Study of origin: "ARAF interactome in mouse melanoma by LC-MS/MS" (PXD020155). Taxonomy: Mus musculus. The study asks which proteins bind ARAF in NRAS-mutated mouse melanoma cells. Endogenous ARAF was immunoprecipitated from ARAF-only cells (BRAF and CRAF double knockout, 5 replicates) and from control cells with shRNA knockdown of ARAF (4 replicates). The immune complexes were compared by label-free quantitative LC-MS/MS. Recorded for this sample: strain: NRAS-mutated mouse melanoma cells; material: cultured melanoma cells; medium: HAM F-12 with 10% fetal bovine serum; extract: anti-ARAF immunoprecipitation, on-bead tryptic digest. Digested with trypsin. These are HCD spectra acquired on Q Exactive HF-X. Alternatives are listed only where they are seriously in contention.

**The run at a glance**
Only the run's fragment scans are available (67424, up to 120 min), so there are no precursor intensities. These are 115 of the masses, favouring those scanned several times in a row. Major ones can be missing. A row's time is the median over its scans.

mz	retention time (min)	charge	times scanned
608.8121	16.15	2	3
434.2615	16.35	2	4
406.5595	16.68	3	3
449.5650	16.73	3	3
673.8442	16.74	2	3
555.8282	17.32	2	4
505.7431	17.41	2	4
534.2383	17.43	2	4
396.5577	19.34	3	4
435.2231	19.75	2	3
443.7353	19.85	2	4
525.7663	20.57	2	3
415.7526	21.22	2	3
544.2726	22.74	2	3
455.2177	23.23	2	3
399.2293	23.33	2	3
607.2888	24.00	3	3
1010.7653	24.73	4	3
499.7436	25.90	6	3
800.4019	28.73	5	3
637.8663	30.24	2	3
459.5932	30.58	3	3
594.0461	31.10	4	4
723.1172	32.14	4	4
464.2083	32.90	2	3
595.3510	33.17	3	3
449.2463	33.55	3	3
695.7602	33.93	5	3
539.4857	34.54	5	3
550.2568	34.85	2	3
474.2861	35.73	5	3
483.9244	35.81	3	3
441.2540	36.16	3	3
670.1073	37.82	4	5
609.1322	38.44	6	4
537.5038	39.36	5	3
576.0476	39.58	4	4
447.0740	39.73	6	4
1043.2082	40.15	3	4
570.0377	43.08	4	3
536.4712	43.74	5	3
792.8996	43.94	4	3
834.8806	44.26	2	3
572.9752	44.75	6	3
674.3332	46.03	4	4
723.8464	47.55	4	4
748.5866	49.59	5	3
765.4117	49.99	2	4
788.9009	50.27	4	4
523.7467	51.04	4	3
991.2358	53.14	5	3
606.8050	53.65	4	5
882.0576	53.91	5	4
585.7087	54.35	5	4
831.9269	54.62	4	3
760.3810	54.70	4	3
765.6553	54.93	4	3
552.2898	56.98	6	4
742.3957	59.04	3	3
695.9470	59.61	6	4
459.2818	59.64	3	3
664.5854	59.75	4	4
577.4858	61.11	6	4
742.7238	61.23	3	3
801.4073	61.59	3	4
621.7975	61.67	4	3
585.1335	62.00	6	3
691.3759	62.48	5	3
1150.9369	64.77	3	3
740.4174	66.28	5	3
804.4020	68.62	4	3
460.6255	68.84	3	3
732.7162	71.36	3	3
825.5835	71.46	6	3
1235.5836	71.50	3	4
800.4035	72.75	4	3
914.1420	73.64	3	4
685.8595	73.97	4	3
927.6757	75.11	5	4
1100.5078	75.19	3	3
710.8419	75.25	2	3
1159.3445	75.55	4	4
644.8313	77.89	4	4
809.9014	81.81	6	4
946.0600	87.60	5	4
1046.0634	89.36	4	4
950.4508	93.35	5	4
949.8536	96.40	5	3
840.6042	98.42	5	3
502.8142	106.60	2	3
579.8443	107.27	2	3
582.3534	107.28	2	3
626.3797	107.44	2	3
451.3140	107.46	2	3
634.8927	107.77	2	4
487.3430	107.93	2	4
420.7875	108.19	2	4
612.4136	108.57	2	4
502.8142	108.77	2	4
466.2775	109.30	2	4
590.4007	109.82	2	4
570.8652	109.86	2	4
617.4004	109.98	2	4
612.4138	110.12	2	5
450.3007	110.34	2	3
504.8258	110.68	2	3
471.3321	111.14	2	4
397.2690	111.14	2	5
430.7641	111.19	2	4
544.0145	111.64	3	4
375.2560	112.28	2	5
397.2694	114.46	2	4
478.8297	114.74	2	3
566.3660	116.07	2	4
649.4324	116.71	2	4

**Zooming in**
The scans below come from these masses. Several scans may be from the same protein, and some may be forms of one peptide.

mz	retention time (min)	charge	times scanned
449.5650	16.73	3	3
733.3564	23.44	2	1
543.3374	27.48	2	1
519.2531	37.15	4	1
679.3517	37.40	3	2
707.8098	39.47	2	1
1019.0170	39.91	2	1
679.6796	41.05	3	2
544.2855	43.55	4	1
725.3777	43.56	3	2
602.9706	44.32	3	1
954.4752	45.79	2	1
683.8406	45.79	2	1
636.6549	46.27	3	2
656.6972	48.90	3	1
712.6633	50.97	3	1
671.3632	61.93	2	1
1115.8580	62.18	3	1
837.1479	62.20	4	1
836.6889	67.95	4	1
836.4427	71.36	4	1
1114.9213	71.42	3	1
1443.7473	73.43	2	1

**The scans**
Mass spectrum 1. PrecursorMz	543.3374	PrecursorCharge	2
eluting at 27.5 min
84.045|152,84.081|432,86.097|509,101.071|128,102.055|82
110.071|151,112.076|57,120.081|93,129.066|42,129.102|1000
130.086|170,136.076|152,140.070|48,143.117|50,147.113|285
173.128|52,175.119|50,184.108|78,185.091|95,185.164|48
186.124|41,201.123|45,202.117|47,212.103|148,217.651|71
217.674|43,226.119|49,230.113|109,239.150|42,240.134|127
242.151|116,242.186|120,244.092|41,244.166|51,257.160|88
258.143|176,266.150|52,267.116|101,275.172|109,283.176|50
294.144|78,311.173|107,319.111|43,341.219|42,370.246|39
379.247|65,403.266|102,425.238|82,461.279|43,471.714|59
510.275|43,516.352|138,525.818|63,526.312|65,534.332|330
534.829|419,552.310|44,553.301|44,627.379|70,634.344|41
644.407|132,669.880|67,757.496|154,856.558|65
Likeliest peptide: QTVLQLKQK (99%)
Source protein: Collagen and calcium-binding EGF domain-containing protein 1 (Ccbe1, Q3MI99)
Peak identities: 84.045 -> immonium Q-NH3, 84.081 -> immonium K-NH3, 86.097 -> immonium L/I, 101.071 -> a1, 129.102 -> y1-H2O, 130.086 -> y1-NH3, 147.113 -> y1, 173.128 -> internal TV-CO, 201.123 -> internal TV, 202.117 -> a2, 212.103 -> b2-H2O, 230.113 -> b2, 242.151 -> internal LQ, 242.186 -> internal LK, 257.160 -> y2-H2O, 258.143 -> y2-NH3, 275.172 -> y2, 311.173 -> b3-H2O, 341.219 -> internal VLQ, 370.246 -> internal QLK, 379.247 -> y6++, 403.266 -> y3, 425.238 -> b4-NH3, 461.279 -> b8-H2O++, 516.352 -> y4, 534.332 -> prec-H2O++, 534.829 -> prec-NH3++, 552.310 -> b5-H2O, 553.301 -> b5-NH3, 627.379 -> y5-NH3, 644.407 -> y5, 757.496 -> y6, 856.558 -> y7

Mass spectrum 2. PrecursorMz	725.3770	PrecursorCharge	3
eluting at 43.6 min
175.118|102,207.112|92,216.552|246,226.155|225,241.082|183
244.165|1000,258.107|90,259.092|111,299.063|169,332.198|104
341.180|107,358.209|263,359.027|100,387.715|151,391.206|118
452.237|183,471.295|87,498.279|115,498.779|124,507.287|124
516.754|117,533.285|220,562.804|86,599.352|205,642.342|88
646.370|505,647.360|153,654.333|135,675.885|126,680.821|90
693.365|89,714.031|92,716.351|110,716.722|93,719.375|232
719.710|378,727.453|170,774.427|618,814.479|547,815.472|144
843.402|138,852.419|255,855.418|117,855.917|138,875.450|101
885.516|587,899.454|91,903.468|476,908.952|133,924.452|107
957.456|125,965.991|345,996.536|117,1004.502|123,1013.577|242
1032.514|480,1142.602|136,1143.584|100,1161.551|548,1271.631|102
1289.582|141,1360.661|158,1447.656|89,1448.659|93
Likeliest peptide: SFRAALQEEEQASKQINPK (99%)
Source protein: Kinesin-like protein KIF2A (Kif2a, P28740)
Peak identities: 207.112 -> a2, 226.155 -> y2-H2O, 241.082 -> internal EE-H2O, 244.165 -> y2, 258.107 -> internal QE, 259.092 -> internal EE, 341.180 -> y3-NH3, 358.209 -> y3, 387.715 -> b7++, 391.206 -> b3, 452.237 -> b8++, 471.295 -> y4, 498.279 -> y9-H2O++, 498.779 -> y9-NH3++, 507.287 -> y9++, 516.754 -> b9++, 533.285 -> b5, 562.804 -> y10-H2O++, 599.352 -> y5, 646.370 -> b6, 680.821 -> b12++, 719.375 -> prec-H2O+++, 719.710 -> prec-NH3+++, 727.453 -> y6, 774.427 -> b7, 814.479 -> y7, 843.402 -> b15-H2O++, 852.419 -> b15++, 885.516 -> y8, 903.468 -> b8, 908.952 -> b16++, 957.456 -> b17-NH3++, 965.991 -> b17++, 996.536 -> y9-NH3, 1013.577 -> y9, 1032.514 -> b9, 1142.602 -> y10, 1161.551 -> b10, 1360.661 -> b12, 1447.656 -> b13, 1448.659 -> b13 isotope

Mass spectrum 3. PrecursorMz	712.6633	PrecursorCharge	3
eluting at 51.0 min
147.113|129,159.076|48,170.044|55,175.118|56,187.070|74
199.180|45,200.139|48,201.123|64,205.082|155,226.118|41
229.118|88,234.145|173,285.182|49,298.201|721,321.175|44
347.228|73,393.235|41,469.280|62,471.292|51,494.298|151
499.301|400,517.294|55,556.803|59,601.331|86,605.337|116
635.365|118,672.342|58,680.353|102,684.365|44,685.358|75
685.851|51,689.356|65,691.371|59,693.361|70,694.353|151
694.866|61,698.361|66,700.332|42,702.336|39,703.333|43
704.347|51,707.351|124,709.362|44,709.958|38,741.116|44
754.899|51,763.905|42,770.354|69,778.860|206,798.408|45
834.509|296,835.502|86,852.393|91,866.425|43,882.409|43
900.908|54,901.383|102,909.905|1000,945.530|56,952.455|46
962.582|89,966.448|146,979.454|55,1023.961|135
Likeliest peptide: RHVLEYNEERDDFDLDA (85%)
Source protein: U3 small nucleolar ribonucleoprotein protein IMP3 (Imp3, Q921Y2)
Peak identities: 187.070 -> y2-H2O, 205.082 -> y2, 393.235 -> b3, 635.365 -> b5, 778.860 -> b12++, 852.393 -> b13++, 900.908 -> b14-H2O++, 909.905 -> b14++, 966.448 -> b15++, 1023.961 -> b16++

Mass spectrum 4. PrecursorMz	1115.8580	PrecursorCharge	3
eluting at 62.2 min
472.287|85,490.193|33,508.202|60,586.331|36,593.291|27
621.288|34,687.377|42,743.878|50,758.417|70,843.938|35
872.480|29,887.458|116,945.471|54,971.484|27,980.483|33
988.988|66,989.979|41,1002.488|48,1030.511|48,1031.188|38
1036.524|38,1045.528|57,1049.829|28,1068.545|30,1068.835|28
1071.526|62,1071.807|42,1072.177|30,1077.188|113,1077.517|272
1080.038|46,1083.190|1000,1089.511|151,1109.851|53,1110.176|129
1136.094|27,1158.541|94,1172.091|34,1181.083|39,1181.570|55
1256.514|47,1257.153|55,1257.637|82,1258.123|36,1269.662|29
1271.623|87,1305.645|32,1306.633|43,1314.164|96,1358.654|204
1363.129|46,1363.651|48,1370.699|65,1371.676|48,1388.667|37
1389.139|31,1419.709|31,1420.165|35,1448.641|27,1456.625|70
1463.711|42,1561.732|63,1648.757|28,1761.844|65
Likeliest peptide: TGYGEINGNAGEREISLKSLS(ph)SDEATNPISR (98%)
Source protein: FMR1-interacting protein NUFIP2 (Nufip2, Q5F2E7)
Peak identities: 472.287 -> y4, 490.193 -> b5-H2O, 508.202 -> b5, 586.331 -> y5, 593.291 -> a6, 621.288 -> b6, 687.377 -> y6, 743.878 -> y14-H3PO4++, 758.417 -> y7, 843.938 -> y16-H3PO4++, 887.458 -> y8, 945.471 -> b18++, 980.483 -> b19-NH3++, 988.988 -> b19++, 1002.488 -> y9, 1036.524 -> b20-H2O++, 1045.528 -> b20++, 1080.038 -> b21-H3PO4++, 1083.190 -> prec-H3PO4+++, 1089.511 -> y10, 1109.851 -> prec-H2O+++, 1110.176 -> prec-NH3+++, 1136.094 -> y21-H3PO4++, 1158.541 -> y11-H3PO4, 1256.514 -> y11, 1271.623 -> y12-H3PO4, 1314.164 -> y25-H3PO4++, 1358.654 -> y13-H3PO4, 1363.129 -> y25++, 1370.699 -> y26-H3PO4++, 1388.667 -> b27-H3PO4++, 1448.641 -> b14, 1456.625 -> y13, 1561.732 -> b15, 1648.757 -> b16, 1761.844 -> b17

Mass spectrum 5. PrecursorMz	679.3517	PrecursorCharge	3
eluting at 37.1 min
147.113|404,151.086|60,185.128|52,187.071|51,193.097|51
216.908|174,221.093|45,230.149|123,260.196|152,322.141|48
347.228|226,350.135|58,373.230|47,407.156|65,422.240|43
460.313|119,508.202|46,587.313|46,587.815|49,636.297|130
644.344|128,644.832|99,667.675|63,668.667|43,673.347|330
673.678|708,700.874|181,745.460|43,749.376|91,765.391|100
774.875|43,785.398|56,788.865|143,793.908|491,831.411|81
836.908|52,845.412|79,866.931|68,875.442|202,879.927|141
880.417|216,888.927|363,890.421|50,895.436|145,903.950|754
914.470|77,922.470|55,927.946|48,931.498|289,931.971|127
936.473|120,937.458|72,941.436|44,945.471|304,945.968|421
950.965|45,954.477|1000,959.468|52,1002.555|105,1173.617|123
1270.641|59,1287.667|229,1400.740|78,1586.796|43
Likeliest peptide: KTGYGEINGNAGEREISLK (99%)
Source protein: FMR1-interacting protein NUFIP2 (Nufip2, Q5F2E7)
Peak identities: 147.113 -> y1, 187.071 -> internal GE, 193.097 -> internal GY-CO, 221.093 -> internal GY, 230.149 -> b2, 260.196 -> y2, 322.141 -> internal TGY, 347.228 -> y3, 350.135 -> internal YGE, 373.230 -> y6++, 407.156 -> internal GYGE, 460.313 -> y4, 587.313 -> y11++, 587.815 -> y11++ isotope, 636.297 -> b6, 644.344 -> y12++, 673.347 -> prec-H2O+++, 673.678 -> prec-NH3+++, 700.874 -> y13++, 745.460 -> y6, 749.376 -> b7, 765.391 -> y14++, 785.398 -> y15-NH3++, 788.865 -> b15++, 793.908 -> y15++, 836.908 -> b16-NH3++, 845.412 -> b16++, 866.931 -> y16-NH3++, 875.442 -> y16++, 879.927 -> b17-H2O++, 880.417 -> b17-NH3++, 888.927 -> b17++, 895.436 -> y17-NH3++, 903.950 -> y17++, 936.473 -> b18-H2O++, 945.471 -> b18++, 945.968 -> y18-NH3++, 954.477 -> y18++, 1002.555 -> y9, 1173.617 -> y11, 1270.641 -> y12-NH3, 1287.667 -> y12, 1400.740 -> y13, 1586.796 -> y15

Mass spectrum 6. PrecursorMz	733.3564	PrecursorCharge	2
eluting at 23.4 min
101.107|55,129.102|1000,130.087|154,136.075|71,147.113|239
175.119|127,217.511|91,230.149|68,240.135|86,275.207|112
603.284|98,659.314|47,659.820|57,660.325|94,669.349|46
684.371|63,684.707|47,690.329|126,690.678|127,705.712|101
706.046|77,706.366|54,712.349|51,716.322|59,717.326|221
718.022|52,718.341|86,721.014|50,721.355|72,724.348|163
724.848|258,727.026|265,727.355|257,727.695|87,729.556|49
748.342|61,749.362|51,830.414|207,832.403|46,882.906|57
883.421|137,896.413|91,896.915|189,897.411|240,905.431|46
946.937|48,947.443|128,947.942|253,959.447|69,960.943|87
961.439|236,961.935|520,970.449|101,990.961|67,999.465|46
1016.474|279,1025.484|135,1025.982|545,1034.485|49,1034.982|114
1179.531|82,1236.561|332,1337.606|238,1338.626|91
Compared with scan 5, this peptide measures about 570.34 Da lighter. Recurring here: that scan's b2. Moved by the same mass: scan 5's y6 to 175.119 (y1 here), y11 to 603.284 (y6 here), y12 to 717.326 (y7 here), y13 to 830.414 (y8 here), y15 to 1016.474 (y10 here).
Likeliest peptide: KTGYGEINGNAGER (99%)
Source protein: FMR1-interacting protein NUFIP2 (Nufip2, Q5F2E7)
Peak identities: 101.107 -> a1, 136.075 -> immonium Y, 175.119 -> y1, 230.149 -> b2, 603.284 -> y6, 717.326 -> y7, 724.348 -> prec-H2O++, 724.848 -> prec-NH3++, 830.414 -> y8, 959.447 -> y9, 999.465 -> y10-NH3, 1016.474 -> y10, 1034.485 -> b10, 1179.531 -> y11, 1236.561 -> y12, 1337.606 -> y13

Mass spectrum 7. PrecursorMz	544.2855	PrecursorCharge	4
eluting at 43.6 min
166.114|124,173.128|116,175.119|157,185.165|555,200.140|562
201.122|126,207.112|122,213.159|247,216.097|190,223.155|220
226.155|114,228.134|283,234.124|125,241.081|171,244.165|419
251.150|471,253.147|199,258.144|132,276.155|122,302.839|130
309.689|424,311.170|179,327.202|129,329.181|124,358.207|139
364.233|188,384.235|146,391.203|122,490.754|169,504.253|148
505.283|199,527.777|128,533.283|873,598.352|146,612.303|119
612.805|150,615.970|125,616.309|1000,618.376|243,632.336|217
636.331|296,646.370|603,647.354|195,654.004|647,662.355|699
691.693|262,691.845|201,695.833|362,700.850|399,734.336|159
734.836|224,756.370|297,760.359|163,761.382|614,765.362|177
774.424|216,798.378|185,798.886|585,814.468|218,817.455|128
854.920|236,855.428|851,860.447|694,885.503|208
The same neutral mass as scan 2, at another charge and at about the same time. Recurring here: that scan's b3, b5, b6, b7, y2, y3, y7 and y8.
Likeliest peptide: SFRAALQEEEQASKQINPK (99%)
Source protein: Kinesin-like protein KIF2A (Kif2a, P28740)
Peak identities: 207.112 -> a2, 226.155 -> y2-H2O, 244.165 -> y2, 258.144 -> b5-H2O++, 358.207 -> y3, 364.233 -> y6++, 391.203 -> b3, 505.283 -> a5, 533.283 -> b5, 636.331 -> y11++, 646.370 -> b6, 647.354 -> y17+++, 691.845 -> y12-H2O++, 700.850 -> y12++, 756.370 -> y13-NH3++, 774.424 -> b7, 814.468 -> y7, 885.503 -> y8

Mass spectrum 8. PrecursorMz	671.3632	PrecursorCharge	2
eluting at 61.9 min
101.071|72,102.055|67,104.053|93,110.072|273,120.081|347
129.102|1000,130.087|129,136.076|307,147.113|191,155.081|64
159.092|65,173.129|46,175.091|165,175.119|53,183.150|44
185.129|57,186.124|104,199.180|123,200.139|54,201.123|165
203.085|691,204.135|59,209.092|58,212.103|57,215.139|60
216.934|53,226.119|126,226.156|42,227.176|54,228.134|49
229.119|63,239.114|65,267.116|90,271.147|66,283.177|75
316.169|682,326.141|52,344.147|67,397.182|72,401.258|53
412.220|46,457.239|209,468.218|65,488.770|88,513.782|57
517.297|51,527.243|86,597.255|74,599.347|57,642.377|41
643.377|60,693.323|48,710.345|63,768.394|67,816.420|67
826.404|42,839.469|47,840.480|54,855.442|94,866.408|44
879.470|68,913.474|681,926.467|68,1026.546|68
Likeliest peptide: MALLPNNAAELGK (99%)
Source protein: Collagen and calcium-binding EGF domain-containing protein 1 (Ccbe1, Q3MI99)
Peak identities: 102.055 -> immonium E, 104.053 -> immonium M, 129.102 -> y1-H2O, 130.087 -> y1-NH3, 147.113 -> y1, 175.091 -> a2, 186.124 -> y2-H2O, 203.085 -> b2, 204.135 -> y2, 316.169 -> b3, 397.182 -> internal PNNA, 457.239 -> y9++, 468.218 -> internal PNNAA, 513.782 -> y10++, 517.297 -> y5, 816.420 -> y8, 913.474 -> y9

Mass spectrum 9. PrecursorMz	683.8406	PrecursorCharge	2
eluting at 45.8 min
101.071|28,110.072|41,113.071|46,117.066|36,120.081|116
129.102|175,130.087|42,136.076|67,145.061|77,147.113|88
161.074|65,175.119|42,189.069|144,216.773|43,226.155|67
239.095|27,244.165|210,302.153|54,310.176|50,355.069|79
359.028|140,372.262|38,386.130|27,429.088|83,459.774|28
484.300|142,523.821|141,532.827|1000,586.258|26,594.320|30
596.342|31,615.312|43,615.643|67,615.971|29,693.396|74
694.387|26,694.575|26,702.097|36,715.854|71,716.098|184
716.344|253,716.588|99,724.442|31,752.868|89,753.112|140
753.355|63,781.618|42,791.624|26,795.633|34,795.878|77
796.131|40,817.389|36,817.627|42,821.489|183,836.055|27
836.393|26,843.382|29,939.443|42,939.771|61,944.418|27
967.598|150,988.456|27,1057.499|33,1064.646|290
Likeliest peptide: RQDADAWTLYK (90%)
Source protein: Nonsense-mediated mRNA decay factor SMG5 (Smg5, Q6ZPY2)
Peak identities: 101.071 -> immonium Q, 129.102 -> y1-H2O, 130.087 -> y1-NH3, 136.076 -> immonium Y, 147.113 -> y1, 310.176 -> y2, 586.258 -> b5, 843.382 -> b7, 944.418 -> b8, 1057.499 -> b9

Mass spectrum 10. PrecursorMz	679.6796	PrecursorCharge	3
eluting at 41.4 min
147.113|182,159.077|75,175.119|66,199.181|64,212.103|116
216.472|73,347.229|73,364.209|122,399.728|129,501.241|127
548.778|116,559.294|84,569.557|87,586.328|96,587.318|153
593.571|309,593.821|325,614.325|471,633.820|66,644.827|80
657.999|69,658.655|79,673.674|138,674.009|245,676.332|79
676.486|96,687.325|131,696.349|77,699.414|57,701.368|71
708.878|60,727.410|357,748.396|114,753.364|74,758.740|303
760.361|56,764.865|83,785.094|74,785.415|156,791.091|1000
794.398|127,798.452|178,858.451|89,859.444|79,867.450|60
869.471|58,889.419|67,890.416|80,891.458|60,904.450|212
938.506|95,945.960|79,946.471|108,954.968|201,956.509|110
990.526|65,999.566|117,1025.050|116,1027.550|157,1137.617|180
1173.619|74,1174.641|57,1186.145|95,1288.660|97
Relative to scan 5, the neutral mass is about 0.98 Da heavier. Recurring here: that scan's y1, y3, y11 and y11++. Moved by the same mass, divided by the ion's charge: scan 5's b17++ to 889.419, b18++ to 945.960, y12 to 1288.660, y12++ to 644.827, y13++ to 701.368.
Likeliest peptide: KTGYGEIN(deam)GNAGEREISLK (98%)
Source protein: FMR1-interacting protein NUFIP2 (Nufip2, Q5F2E7)
Peak identities: 147.113 -> y1, 347.229 -> y3, 587.318 -> y11++, 644.827 -> y12++, 673.674 -> prec-H2O+++, 674.009 -> prec-NH3+++, 701.368 -> y13++, 794.398 -> y15++, 889.419 -> b17++, 904.450 -> y17++, 945.960 -> b18++, 954.968 -> y18++, 1173.619 -> y11, 1288.660 -> y12

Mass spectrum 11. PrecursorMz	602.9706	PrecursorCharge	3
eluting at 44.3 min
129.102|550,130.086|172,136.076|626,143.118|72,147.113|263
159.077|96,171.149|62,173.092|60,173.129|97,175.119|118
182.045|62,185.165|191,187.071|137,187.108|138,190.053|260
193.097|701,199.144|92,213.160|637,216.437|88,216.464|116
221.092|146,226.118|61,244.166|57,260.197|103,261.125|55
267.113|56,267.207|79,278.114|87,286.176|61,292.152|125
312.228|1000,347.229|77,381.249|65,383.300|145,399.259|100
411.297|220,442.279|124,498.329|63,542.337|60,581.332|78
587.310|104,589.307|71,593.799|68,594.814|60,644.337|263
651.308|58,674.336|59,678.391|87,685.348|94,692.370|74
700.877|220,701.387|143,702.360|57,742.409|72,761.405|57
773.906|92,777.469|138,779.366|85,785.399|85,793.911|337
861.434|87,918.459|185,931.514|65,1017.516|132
Compared with scan 5, the neutral mass is about 229.14 Da lighter. Recurring here: scan 5's y1, y2, y3, y11++, y12++, y13++ and y15++.
Likeliest peptide: GYGEINGNAGEREISLK (99%)
Source protein: FMR1-interacting protein NUFIP2 (Nufip2, Q5F2E7)
Peak identities: 129.102 -> y1-H2O, 130.086 -> y1-NH3, 136.076 -> immonium Y, 147.113 -> y1, 193.097 -> a2, 221.092 -> b2, 260.197 -> y2, 278.114 -> b3, 286.176 -> y5-H2O++, 347.229 -> y3, 587.310 -> y11++, 644.337 -> y12++, 692.370 -> y13-NH3++, 700.877 -> y13++, 785.399 -> y15-NH3++, 793.911 -> y15++, 931.514 -> y8

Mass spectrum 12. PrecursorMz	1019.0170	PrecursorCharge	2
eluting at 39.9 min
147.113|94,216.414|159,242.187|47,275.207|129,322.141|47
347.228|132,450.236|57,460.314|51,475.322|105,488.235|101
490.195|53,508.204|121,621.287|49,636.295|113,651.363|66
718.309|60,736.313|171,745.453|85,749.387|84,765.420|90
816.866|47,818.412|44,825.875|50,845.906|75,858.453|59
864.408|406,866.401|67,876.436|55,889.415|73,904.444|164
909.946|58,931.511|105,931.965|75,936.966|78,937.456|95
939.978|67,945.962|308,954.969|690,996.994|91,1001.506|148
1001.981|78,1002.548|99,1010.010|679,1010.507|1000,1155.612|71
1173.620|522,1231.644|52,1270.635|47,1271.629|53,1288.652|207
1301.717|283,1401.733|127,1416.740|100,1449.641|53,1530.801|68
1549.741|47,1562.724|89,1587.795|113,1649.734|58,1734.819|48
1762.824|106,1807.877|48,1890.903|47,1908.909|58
The same neutral mass as scan 10, at another charge, but 2 min earlier. The peaks in common include scan 10's b17++, b18++, y1, y3, y11, y12, y17++ and y18++.
Likeliest peptide: KTGYGEIN(deam)GNAGEREISLK (99%)
Source protein: FMR1-interacting protein NUFIP2 (Nufip2, Q5F2E7)
Peak identities: 147.113 -> y1, 242.187 -> y2-H2O, 322.141 -> internal TGY, 347.228 -> y3, 450.236 -> b4, 460.314 -> y4, 636.295 -> b6, 745.453 -> y6, 749.387 -> b7, 845.906 -> b16++, 864.408 -> b8, 889.415 -> b17++, 904.444 -> y17++, 931.511 -> y8, 936.966 -> b18-H2O++, 937.456 -> b18-NH3++, 945.962 -> b18++, 954.969 -> y18++, 1002.548 -> y9, 1010.010 -> prec-H2O++, 1010.507 -> prec-NH3++, 1155.612 -> y11-H2O, 1173.620 -> y11, 1270.635 -> y12-H2O, 1271.629 -> y12-NH3, 1288.652 -> y12, 1401.733 -> y13, 1530.801 -> y14, 1587.795 -> y15, 1807.877 -> y17, 1890.903 -> b18, 1908.909 -> y18

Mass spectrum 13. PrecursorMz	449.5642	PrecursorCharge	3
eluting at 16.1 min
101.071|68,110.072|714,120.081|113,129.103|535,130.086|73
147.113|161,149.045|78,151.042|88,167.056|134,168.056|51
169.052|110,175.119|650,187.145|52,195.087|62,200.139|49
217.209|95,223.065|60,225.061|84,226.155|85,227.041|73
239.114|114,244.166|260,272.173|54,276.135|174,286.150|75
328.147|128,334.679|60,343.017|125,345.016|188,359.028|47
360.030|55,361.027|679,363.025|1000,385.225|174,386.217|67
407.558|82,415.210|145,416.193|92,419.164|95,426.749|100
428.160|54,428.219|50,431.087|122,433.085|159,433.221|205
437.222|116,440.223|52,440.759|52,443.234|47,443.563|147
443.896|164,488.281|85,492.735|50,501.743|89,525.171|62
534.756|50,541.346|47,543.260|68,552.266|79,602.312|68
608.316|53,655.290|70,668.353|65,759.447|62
Likeliest peptide: HTLQQHQETPK (99%)
Source protein: FMR1-interacting protein NUFIP2 (Nufip2, Q5F2E7)
Peak identities: 101.071 -> immonium Q, 110.072 -> immonium H, 129.103 -> y1-H2O, 130.086 -> y1-NH3, 147.113 -> y1, 226.155 -> y2-H2O, 239.114 -> b2, 244.166 -> y2, 428.219 -> b7-H2O++, 437.222 -> b7++, 443.563 -> prec-H2O+++, 443.896 -> prec-H2O+++ isotope, 492.735 -> b8-H2O++, 501.743 -> b8++, 543.260 -> b9-H2O++, 552.266 -> b9++, 602.312 -> y5, 608.316 -> b5

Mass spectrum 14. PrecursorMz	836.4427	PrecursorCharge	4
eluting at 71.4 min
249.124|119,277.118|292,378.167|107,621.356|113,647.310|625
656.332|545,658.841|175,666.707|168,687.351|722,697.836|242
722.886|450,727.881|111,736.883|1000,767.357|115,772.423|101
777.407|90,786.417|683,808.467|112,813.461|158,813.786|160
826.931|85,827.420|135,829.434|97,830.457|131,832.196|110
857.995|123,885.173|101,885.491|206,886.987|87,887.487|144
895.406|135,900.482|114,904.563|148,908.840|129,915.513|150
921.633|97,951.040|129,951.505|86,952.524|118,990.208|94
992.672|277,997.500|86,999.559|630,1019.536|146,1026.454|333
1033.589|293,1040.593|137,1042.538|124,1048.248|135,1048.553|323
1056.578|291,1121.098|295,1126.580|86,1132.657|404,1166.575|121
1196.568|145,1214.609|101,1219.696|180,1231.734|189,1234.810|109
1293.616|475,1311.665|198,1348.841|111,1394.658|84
Likeliest peptide: SLSSDEATNPISRVLNGNQQVVETSLKQTVK (90%)
Source protein: FMR1-interacting protein NUFIP2 (Nufip2, Q5F2E7)
Peak identities: 777.407 -> b15-NH3++, 786.417 -> y29++++, 813.461 -> y22+++, 832.196 -> prec-NH3++++, 885.173 -> y24+++, 886.987 -> y16++, 887.487 -> y16++ isotope, 904.563 -> y8, 908.840 -> y25+++, 990.208 -> y27+++, 1033.589 -> y9, 1132.657 -> y10, 1219.696 -> y22++, 1231.734 -> y11
Another precursor seems to contribute: FETPGIMQFTNEEK, 2+, precursor 835.89. Ions: 277.118 -> b2, 378.167 -> b3, 767.357 -> y6, 1196.568 -> y10, 1293.616 -> y11

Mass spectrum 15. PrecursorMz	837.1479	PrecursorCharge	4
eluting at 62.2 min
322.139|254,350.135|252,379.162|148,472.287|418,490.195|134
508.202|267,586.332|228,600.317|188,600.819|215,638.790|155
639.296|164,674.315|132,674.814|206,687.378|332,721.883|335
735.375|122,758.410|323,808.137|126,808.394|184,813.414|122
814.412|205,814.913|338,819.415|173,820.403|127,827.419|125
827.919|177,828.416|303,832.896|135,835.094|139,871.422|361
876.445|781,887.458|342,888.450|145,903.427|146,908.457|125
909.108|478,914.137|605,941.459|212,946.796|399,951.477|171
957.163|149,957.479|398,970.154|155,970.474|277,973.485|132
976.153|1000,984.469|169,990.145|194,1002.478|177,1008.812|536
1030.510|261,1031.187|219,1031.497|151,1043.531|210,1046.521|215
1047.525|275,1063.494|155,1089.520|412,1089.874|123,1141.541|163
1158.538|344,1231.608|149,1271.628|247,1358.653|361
The same neutral mass as scan 4, at another charge and at about the same time. The peaks in common include that scan's b5, y4, y5, y6, y7, y8, y9 and y10.
Likeliest peptide: TGYGEINGNAGEREISLKSLS(ph)SDEATNPISR (80%)
Source protein: FMR1-interacting protein NUFIP2 (Nufip2, Q5F2E7), if the peptide is right
Peak identities: 322.139 -> b3, 350.135 -> internal YGE, 379.162 -> b4, 472.287 -> y4, 490.195 -> b5-H2O, 508.202 -> b5, 586.332 -> y5, 687.378 -> y6, 758.410 -> y7, 832.896 -> prec-NH3++++, 887.458 -> y8, 909.108 -> y25+++, 946.796 -> y26+++, 984.469 -> y9-H2O, 1002.478 -> y9, 1008.812 -> y28+++, 1089.520 -> y10, 1158.538 -> y11-H3PO4, 1271.628 -> y12-H3PO4, 1358.653 -> y13-H3PO4

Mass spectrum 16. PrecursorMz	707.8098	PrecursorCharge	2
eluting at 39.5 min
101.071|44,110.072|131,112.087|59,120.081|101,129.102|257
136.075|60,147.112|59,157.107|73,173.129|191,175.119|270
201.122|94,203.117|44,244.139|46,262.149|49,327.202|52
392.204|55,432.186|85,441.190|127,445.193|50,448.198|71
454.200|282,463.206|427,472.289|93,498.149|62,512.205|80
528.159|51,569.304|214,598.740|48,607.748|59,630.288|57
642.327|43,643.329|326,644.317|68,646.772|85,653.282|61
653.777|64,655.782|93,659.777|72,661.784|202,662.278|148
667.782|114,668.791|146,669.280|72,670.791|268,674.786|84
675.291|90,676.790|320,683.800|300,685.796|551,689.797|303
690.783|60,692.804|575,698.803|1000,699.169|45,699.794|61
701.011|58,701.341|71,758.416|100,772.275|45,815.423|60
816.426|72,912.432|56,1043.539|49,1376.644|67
Likeliest peptide: SLSSDEATNPISR with a calcium ion in place of two protons (+37.947 Da); the site is not settled (90%)
Source protein: FMR1-interacting protein NUFIP2 (Nufip2, Q5F2E7)
Peak identities: 112.087 -> immonium R-NH3, 157.107 -> y1-H2O, 173.129 -> a2, 175.119 -> y1, 201.122 -> b2, 244.139 -> y2-H2O, 262.149 -> y2, 472.289 -> y4, 512.205 -> y9-NH3++, 528.159 -> b5, 569.304 -> y5-NH3, 598.740 -> y11-H2O++, 607.748 -> y11++, 655.782 -> y12-NH3++, 698.803 -> prec-H2O++, 758.416 -> y7

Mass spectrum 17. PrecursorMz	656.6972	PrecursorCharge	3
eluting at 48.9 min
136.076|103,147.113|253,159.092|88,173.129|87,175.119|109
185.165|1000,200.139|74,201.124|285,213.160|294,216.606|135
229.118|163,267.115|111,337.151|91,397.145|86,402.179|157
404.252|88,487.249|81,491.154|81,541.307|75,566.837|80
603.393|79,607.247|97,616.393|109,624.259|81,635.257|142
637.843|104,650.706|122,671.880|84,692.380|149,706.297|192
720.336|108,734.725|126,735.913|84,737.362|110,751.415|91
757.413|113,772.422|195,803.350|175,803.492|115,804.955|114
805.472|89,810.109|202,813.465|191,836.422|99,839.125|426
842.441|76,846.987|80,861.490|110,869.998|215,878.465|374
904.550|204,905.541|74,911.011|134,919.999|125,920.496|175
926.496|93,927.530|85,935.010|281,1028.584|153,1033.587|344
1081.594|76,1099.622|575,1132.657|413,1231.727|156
Compared with scan 14, the neutral mass is about 1374.67 Da lighter. Recurring here: scan 14's y8, y9, y10 and y11.
Likeliest peptide: VLNGNQQ(-nh3)VVETSLKQTVK (55%); or VLNGNQ(-nh3)QVVETSLKQTVK (10%); or VLN(-nh3)GNQQVVETSLKQTVK (5%); or VLNGN(-nh3)QQVVETSLKQTVK (5%)
The fragments leave the site open.
Source protein: FMR1-interacting protein NUFIP2 (Nufip2, Q5F2E7), if the peptide is right
Peak identities (top candidate): 147.113 -> y1, 173.129 -> internal SL-CO, 185.165 -> a2, 201.124 -> internal SL, 213.160 -> b2, 229.118 -> internal VE, 566.837 -> y10++, 603.393 -> y5, 671.880 -> y12++, 720.336 -> b7-NH3, 735.913 -> y13++, 737.362 -> b7, 803.492 -> y7, 836.422 -> b8, 878.465 -> y16++, 904.550 -> y8, 926.496 -> y17-NH3++, 935.010 -> y17++, 1033.587 -> y9, 1132.657 -> y10, 1231.727 -> y11

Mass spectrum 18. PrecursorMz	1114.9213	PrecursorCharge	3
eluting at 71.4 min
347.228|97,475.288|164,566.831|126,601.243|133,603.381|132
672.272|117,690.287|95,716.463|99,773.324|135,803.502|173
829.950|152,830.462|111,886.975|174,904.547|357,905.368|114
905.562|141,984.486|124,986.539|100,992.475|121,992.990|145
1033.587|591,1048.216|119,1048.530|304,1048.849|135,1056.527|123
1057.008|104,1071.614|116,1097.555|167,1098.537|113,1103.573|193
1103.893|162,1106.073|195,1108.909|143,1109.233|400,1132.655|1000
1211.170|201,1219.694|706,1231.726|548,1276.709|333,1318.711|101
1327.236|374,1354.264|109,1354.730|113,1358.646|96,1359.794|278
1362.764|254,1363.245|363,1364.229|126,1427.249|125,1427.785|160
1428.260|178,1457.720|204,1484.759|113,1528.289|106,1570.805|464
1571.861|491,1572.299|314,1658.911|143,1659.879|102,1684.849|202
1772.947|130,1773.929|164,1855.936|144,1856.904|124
The same neutral mass as scan 14, in a different charge state and at about the same time. Recurring here: that scan's y8, y9, y10, y11, y16++ and y22++.
Likeliest peptide: SLSSDEATNPISRVLNGNQQVVETSLKQTVK (99%)
Source protein: FMR1-interacting protein NUFIP2 (Nufip2, Q5F2E7)
Peak identities: 347.228 -> y3, 475.288 -> y4, 566.831 -> y10++, 601.243 -> b6-H2O, 603.381 -> y5, 672.272 -> b7-H2O, 690.287 -> b7, 716.463 -> y6, 773.324 -> b8-H2O, 803.502 -> y7, 829.950 -> y15++, 886.975 -> y16++, 904.547 -> y8, 905.368 -> b9, 992.475 -> b19++, 1033.587 -> y9, 1048.216 -> y29+++, 1056.527 -> b20++, 1097.555 -> b21-NH3++, 1106.073 -> b21++, 1108.909 -> prec-H2O+++, 1109.233 -> prec-NH3+++, 1132.655 -> y10, 1211.170 -> y22-NH3++, 1219.694 -> y22++, 1231.726 -> y11, 1276.709 -> y23++, 1318.711 -> y24-NH3++, 1327.236 -> y24++, 1354.264 -> y25-NH3++, 1358.646 -> b13, 1359.794 -> y12, 1362.764 -> y25++, 1427.249 -> y26++, 1457.720 -> b14, 1484.759 -> y27++, 1528.289 -> y28++, 1570.805 -> b15, 1658.911 -> y15, 1684.849 -> b16, 1772.947 -> y16, 1855.936 -> b18

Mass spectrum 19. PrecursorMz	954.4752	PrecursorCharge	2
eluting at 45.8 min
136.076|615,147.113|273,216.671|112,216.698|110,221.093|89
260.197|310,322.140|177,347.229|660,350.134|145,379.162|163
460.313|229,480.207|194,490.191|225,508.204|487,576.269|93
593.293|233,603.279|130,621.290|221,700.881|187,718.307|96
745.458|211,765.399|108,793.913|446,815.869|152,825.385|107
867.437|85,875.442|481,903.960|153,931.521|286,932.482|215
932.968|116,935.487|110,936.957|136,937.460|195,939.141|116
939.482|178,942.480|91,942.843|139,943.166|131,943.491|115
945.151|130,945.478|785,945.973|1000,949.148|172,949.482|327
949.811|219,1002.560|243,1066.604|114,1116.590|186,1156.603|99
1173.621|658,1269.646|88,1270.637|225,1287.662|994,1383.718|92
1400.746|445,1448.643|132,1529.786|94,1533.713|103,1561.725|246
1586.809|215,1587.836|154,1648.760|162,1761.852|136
Against scan 11, this peptide measures about 101.05 Da heavier. Shared peaks include scan 11's y1, y2, y3, y8, y13++ and y15++. Shifted by that mass: that scan's b2 to 322.140 (b3 here), b3 to 379.162 (b4 here).
Likeliest peptide: TGYGEINGNAGEREISLK (99%)
Source protein: FMR1-interacting protein NUFIP2 (Nufip2, Q5F2E7)
Peak identities: 136.076 -> immonium Y, 147.113 -> y1, 221.093 -> internal GY, 260.197 -> y2, 322.140 -> b3, 347.229 -> y3, 350.134 -> internal YGE, 379.162 -> b4, 460.313 -> y4, 480.207 -> a5, 490.191 -> b5-H2O, 508.204 -> b5, 593.293 -> a6, 603.279 -> b6-H2O, 621.290 -> b6, 700.881 -> y13++, 718.307 -> b7-NH3, 745.458 -> y6, 765.399 -> y14++, 793.913 -> y15++, 815.869 -> b16-H2O++, 875.442 -> y16++, 903.960 -> y17++, 931.521 -> y8, 945.478 -> prec-H2O++, 945.973 -> prec-NH3++, 1002.560 -> y9, 1116.590 -> y10, 1156.603 -> y11-NH3, 1173.621 -> y11, 1269.646 -> y12-H2O, 1270.637 -> y12-NH3, 1287.662 -> y12, 1383.718 -> y13-NH3, 1400.746 -> y13, 1448.643 -> b14, 1529.786 -> y14, 1561.725 -> b15, 1586.809 -> y15, 1648.760 -> b16, 1761.852 -> b17

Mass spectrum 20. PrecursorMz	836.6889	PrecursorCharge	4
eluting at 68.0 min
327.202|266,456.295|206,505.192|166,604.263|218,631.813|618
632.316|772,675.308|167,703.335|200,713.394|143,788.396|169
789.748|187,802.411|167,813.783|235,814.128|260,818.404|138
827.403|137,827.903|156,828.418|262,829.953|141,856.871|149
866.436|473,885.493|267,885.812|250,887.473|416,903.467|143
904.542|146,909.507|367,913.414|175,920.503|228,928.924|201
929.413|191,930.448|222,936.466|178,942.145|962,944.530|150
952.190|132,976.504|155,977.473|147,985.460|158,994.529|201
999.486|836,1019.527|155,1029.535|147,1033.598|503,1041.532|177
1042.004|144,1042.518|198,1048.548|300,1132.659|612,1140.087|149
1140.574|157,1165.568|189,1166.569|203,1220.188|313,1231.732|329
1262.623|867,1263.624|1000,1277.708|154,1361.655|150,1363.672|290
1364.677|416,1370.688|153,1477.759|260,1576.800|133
Relative to scan 18, this peptide measures about 0.98 Da heavier. Recurring here: scan 18's y8, y9, y10, y11 and y15++. Shifted by that mass, divided by the ion's charge: that scan's y16++ to 887.473, y22++ to 1220.188, y29+++ to 1048.548.
Likeliest peptide: SLSSDEATNPISRVLN(deam)GNQQVVETSLKQTVK (80%)
Source protein: FMR1-interacting protein NUFIP2 (Nufip2, Q5F2E7), if the peptide is right
Peak identities: 327.202 -> internal QVV, 456.295 -> internal ISRV, 813.783 -> y22+++, 829.953 -> y15++, 885.493 -> y24+++, 887.473 -> y16++, 904.542 -> y8, 952.190 -> y26+++, 1019.527 -> y28+++, 1033.598 -> y9, 1048.548 -> y29+++, 1132.659 -> y10, 1220.188 -> y22++, 1231.732 -> y11, 1262.623 -> b24-NH3++

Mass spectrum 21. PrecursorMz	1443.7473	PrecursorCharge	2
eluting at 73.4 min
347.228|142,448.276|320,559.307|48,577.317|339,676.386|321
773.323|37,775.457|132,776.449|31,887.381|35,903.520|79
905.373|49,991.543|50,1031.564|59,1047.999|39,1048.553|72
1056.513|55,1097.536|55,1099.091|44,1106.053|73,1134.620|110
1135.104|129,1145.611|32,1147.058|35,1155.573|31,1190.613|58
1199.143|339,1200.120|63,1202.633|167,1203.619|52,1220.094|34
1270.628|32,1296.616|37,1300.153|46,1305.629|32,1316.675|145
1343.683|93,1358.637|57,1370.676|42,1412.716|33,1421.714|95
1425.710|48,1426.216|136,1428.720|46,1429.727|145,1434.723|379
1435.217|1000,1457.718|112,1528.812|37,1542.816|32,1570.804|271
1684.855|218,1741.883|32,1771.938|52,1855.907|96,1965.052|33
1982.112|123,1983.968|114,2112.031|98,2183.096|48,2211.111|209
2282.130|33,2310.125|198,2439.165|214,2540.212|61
Against scan 14, the neutral mass is about 456.26 Da lighter. Moved by the same mass, divided by the ion's charge: scan 14's y9 to 577.317 (y5 here), y10 to 676.386 (y6 here), y11 to 775.457 (y7 here), y22++ to 991.543 (y18++ here).
Likeliest peptide: SLSSDEATNPISRVLNGNQQVVETSLK (99%)
Source protein: FMR1-interacting protein NUFIP2 (Nufip2, Q5F2E7)
Peak identities: 347.228 -> y3, 448.276 -> y4, 559.307 -> y5-H2O, 577.317 -> y5, 676.386 -> y6, 773.323 -> b8-H2O, 775.457 -> y7, 887.381 -> b9-H2O, 903.520 -> y8, 905.373 -> b9, 991.543 -> y18++, 1031.564 -> y9, 1047.999 -> b20-NH3++, 1056.513 -> b20++, 1097.536 -> b21-NH3++, 1099.091 -> y20++, 1106.053 -> b21++, 1134.620 -> y21++, 1145.611 -> y10, 1147.058 -> b22-NH3++, 1155.573 -> b22++, 1190.613 -> y22-NH3++, 1199.143 -> y22++, 1202.633 -> y11, 1220.094 -> b23++, 1270.628 -> b24++, 1300.153 -> y24++, 1305.629 -> b25-NH3++, 1316.675 -> y12, 1343.683 -> y25++, 1358.637 -> b13, 1370.676 -> b26++, 1412.716 -> y13-NH3, 1429.727 -> a14, 1434.723 -> prec-H2O++, 1435.217 -> prec-NH3++, 1457.718 -> b14, 1528.812 -> y14, 1570.804 -> b15, 1684.855 -> b16, 1741.883 -> b17, 1771.938 -> y16, 1855.907 -> b18, 1965.052 -> y18-NH3, 1982.112 -> y18, 1983.968 -> b19, 2112.031 -> b20, 2183.096 -> a21, 2211.111 -> b21, 2310.125 -> b22, 2439.165 -> b23, 2540.212 -> b24

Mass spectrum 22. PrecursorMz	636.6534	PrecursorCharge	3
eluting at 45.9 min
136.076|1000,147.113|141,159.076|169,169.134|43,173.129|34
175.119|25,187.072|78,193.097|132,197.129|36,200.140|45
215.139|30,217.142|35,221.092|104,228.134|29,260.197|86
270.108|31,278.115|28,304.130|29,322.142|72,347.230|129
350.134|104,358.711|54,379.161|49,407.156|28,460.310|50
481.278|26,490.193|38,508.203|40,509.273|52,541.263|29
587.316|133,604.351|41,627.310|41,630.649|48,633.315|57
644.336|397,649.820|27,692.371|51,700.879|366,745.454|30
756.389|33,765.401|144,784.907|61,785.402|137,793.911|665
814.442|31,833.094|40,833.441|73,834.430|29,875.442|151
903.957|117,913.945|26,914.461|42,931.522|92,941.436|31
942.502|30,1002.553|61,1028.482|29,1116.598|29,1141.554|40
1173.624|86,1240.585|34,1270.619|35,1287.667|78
Same neutral mass as scan 19, at another charge and at about the same time. Shared peaks include scan 19's y10, y11, y12, y13++, y14++, y15++, y16++ and y17++.
Likeliest peptide: TGYGEINGNAGEREISLK (99%)
Source protein: FMR1-interacting protein NUFIP2 (Nufip2, Q5F2E7)
Peak identities: 136.076 -> immonium Y, 147.113 -> y1, 159.076 -> b2, 187.072 -> internal GE, 193.097 -> internal GY-CO, 200.140 -> internal IN-CO, 221.092 -> internal GY, 228.134 -> internal IN, 260.197 -> y2, 278.115 -> internal GYG, 304.130 -> b3-H2O, 322.142 -> b3, 347.230 -> y3, 350.134 -> internal YGE, 379.161 -> b4, 407.156 -> internal GYGE, 460.310 -> y4, 490.193 -> b5-H2O, 508.203 -> b5, 587.316 -> y11++, 630.649 -> prec-H2O+++, 644.336 -> y12++, 692.371 -> y13-NH3++, 700.879 -> y13++, 745.454 -> y6, 756.389 -> y14-H2O++, 765.401 -> y14++, 784.907 -> y15-H2O++, 785.402 -> y15-NH3++, 793.911 -> y15++, 875.442 -> y16++, 903.957 -> y17++, 931.522 -> y8, 1002.553 -> y9, 1116.598 -> y10, 1173.624 -> y11, 1287.667 -> y12

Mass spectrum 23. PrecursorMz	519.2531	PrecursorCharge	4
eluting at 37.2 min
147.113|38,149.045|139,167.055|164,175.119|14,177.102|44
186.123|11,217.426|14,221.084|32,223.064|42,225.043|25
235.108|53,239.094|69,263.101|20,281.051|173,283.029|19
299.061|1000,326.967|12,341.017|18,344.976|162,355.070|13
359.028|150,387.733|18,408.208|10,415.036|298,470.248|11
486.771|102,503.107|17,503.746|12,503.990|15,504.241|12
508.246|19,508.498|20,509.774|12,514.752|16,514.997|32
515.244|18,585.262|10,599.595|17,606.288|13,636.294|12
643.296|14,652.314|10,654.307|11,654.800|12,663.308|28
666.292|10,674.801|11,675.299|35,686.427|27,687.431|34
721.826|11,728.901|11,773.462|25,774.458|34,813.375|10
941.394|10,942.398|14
Likeliest peptide: KTGYGEINGNAGEREISLK with a calcium ion in place of two protons (+37.947 Da); the site is not settled (35%)
Source protein: FMR1-interacting protein NUFIP2 (Nufip2, Q5F2E7), if the peptide is right
Peak identities: 147.113 -> y1, 514.752 -> prec-H2O++++, 514.997 -> prec-NH3++++, 515.244 -> prec-NH3++++ isotope, 606.288 -> y11++, 636.294 -> b6, 643.296 -> b18+++, 654.307 -> y12-H2O++, 654.800 -> y12-NH3++, 663.308 -> y12++

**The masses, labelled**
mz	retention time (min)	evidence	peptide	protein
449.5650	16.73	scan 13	HTLQQHQETPK	Nufip2
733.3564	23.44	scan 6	KTGYGEINGNAGER	Nufip2
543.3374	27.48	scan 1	QTVLQLKQK	Ccbe1
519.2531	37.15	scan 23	KTGYGEINGNAGEREISLK, carrying a calcium ion in place of two protons (+37.947 Da) at an undetermined site (only a guess)	Nufip2, if the peptide is right
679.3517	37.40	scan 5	KTGYGEINGNAGEREISLK	Nufip2
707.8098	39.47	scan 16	SLSSDEATNPISR, carrying a calcium ion in place of two protons (+37.947 Da) at an undetermined site	Nufip2
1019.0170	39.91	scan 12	KTGYGEIN(deam)GNAGEREISLK	Nufip2
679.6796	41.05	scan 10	KTGYGEIN(deam)GNAGEREISLK	Nufip2
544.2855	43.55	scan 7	SFRAALQEEEQASKQINPK	Kif2a
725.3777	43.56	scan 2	SFRAALQEEEQASKQINPK	Kif2a
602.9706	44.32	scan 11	GYGEINGNAGEREISLK	Nufip2
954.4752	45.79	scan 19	TGYGEINGNAGEREISLK	Nufip2
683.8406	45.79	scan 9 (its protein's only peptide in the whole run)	RQDADAWTLYK	Smg5 (rests on one peptide)
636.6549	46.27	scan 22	TGYGEINGNAGEREISLK	Nufip2
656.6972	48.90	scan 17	VLNGNQQ(-nh3)VVETSLKQTVK (uncertain)	Nufip2, if the peptide is right
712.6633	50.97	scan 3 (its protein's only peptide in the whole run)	RHVLEYNEERDDFDLDA	Imp3 (rests on one peptide)
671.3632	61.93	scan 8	MALLPNNAAELGK	Ccbe1
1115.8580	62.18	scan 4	TGYGEINGNAGEREISLKSLS(ph)SDEATNPISR	Nufip2
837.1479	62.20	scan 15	TGYGEINGNAGEREISLKSLS(ph)SDEATNPISR (uncertain)	Nufip2, if the peptide is right
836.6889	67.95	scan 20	SLSSDEATNPISRVLN(deam)GNQQVVETSLKQTVK (uncertain)	Nufip2, if the peptide is right
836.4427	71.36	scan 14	SLSSDEATNPISRVLNGNQQVVETSLKQTVK	Nufip2
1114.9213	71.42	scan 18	SLSSDEATNPISRVLNGNQQVVETSLKQTVK	Nufip2
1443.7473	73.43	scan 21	SLSSDEATNPISRVLNGNQQVVETSLK	Nufip2

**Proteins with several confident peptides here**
- Scans 1 and 8: 2 peptides of Collagen and calcium-binding EGF domain-containing protein 1 (Ccbe1, Q3MI99). These scans cover residues 212-233 of its 408 residues.
- Scans 4, 5, 6, 10, 11, 12, 13, 14, 16, 18, 19, 21 and 22: 9 peptides of FMR1-interacting protein NUFIP2 (Nufip2, Q5F2E7). These scans cover residues 80-90 and 92-141 of its 692 residues. Scans 15, 17, 20 and 23 may belong here too.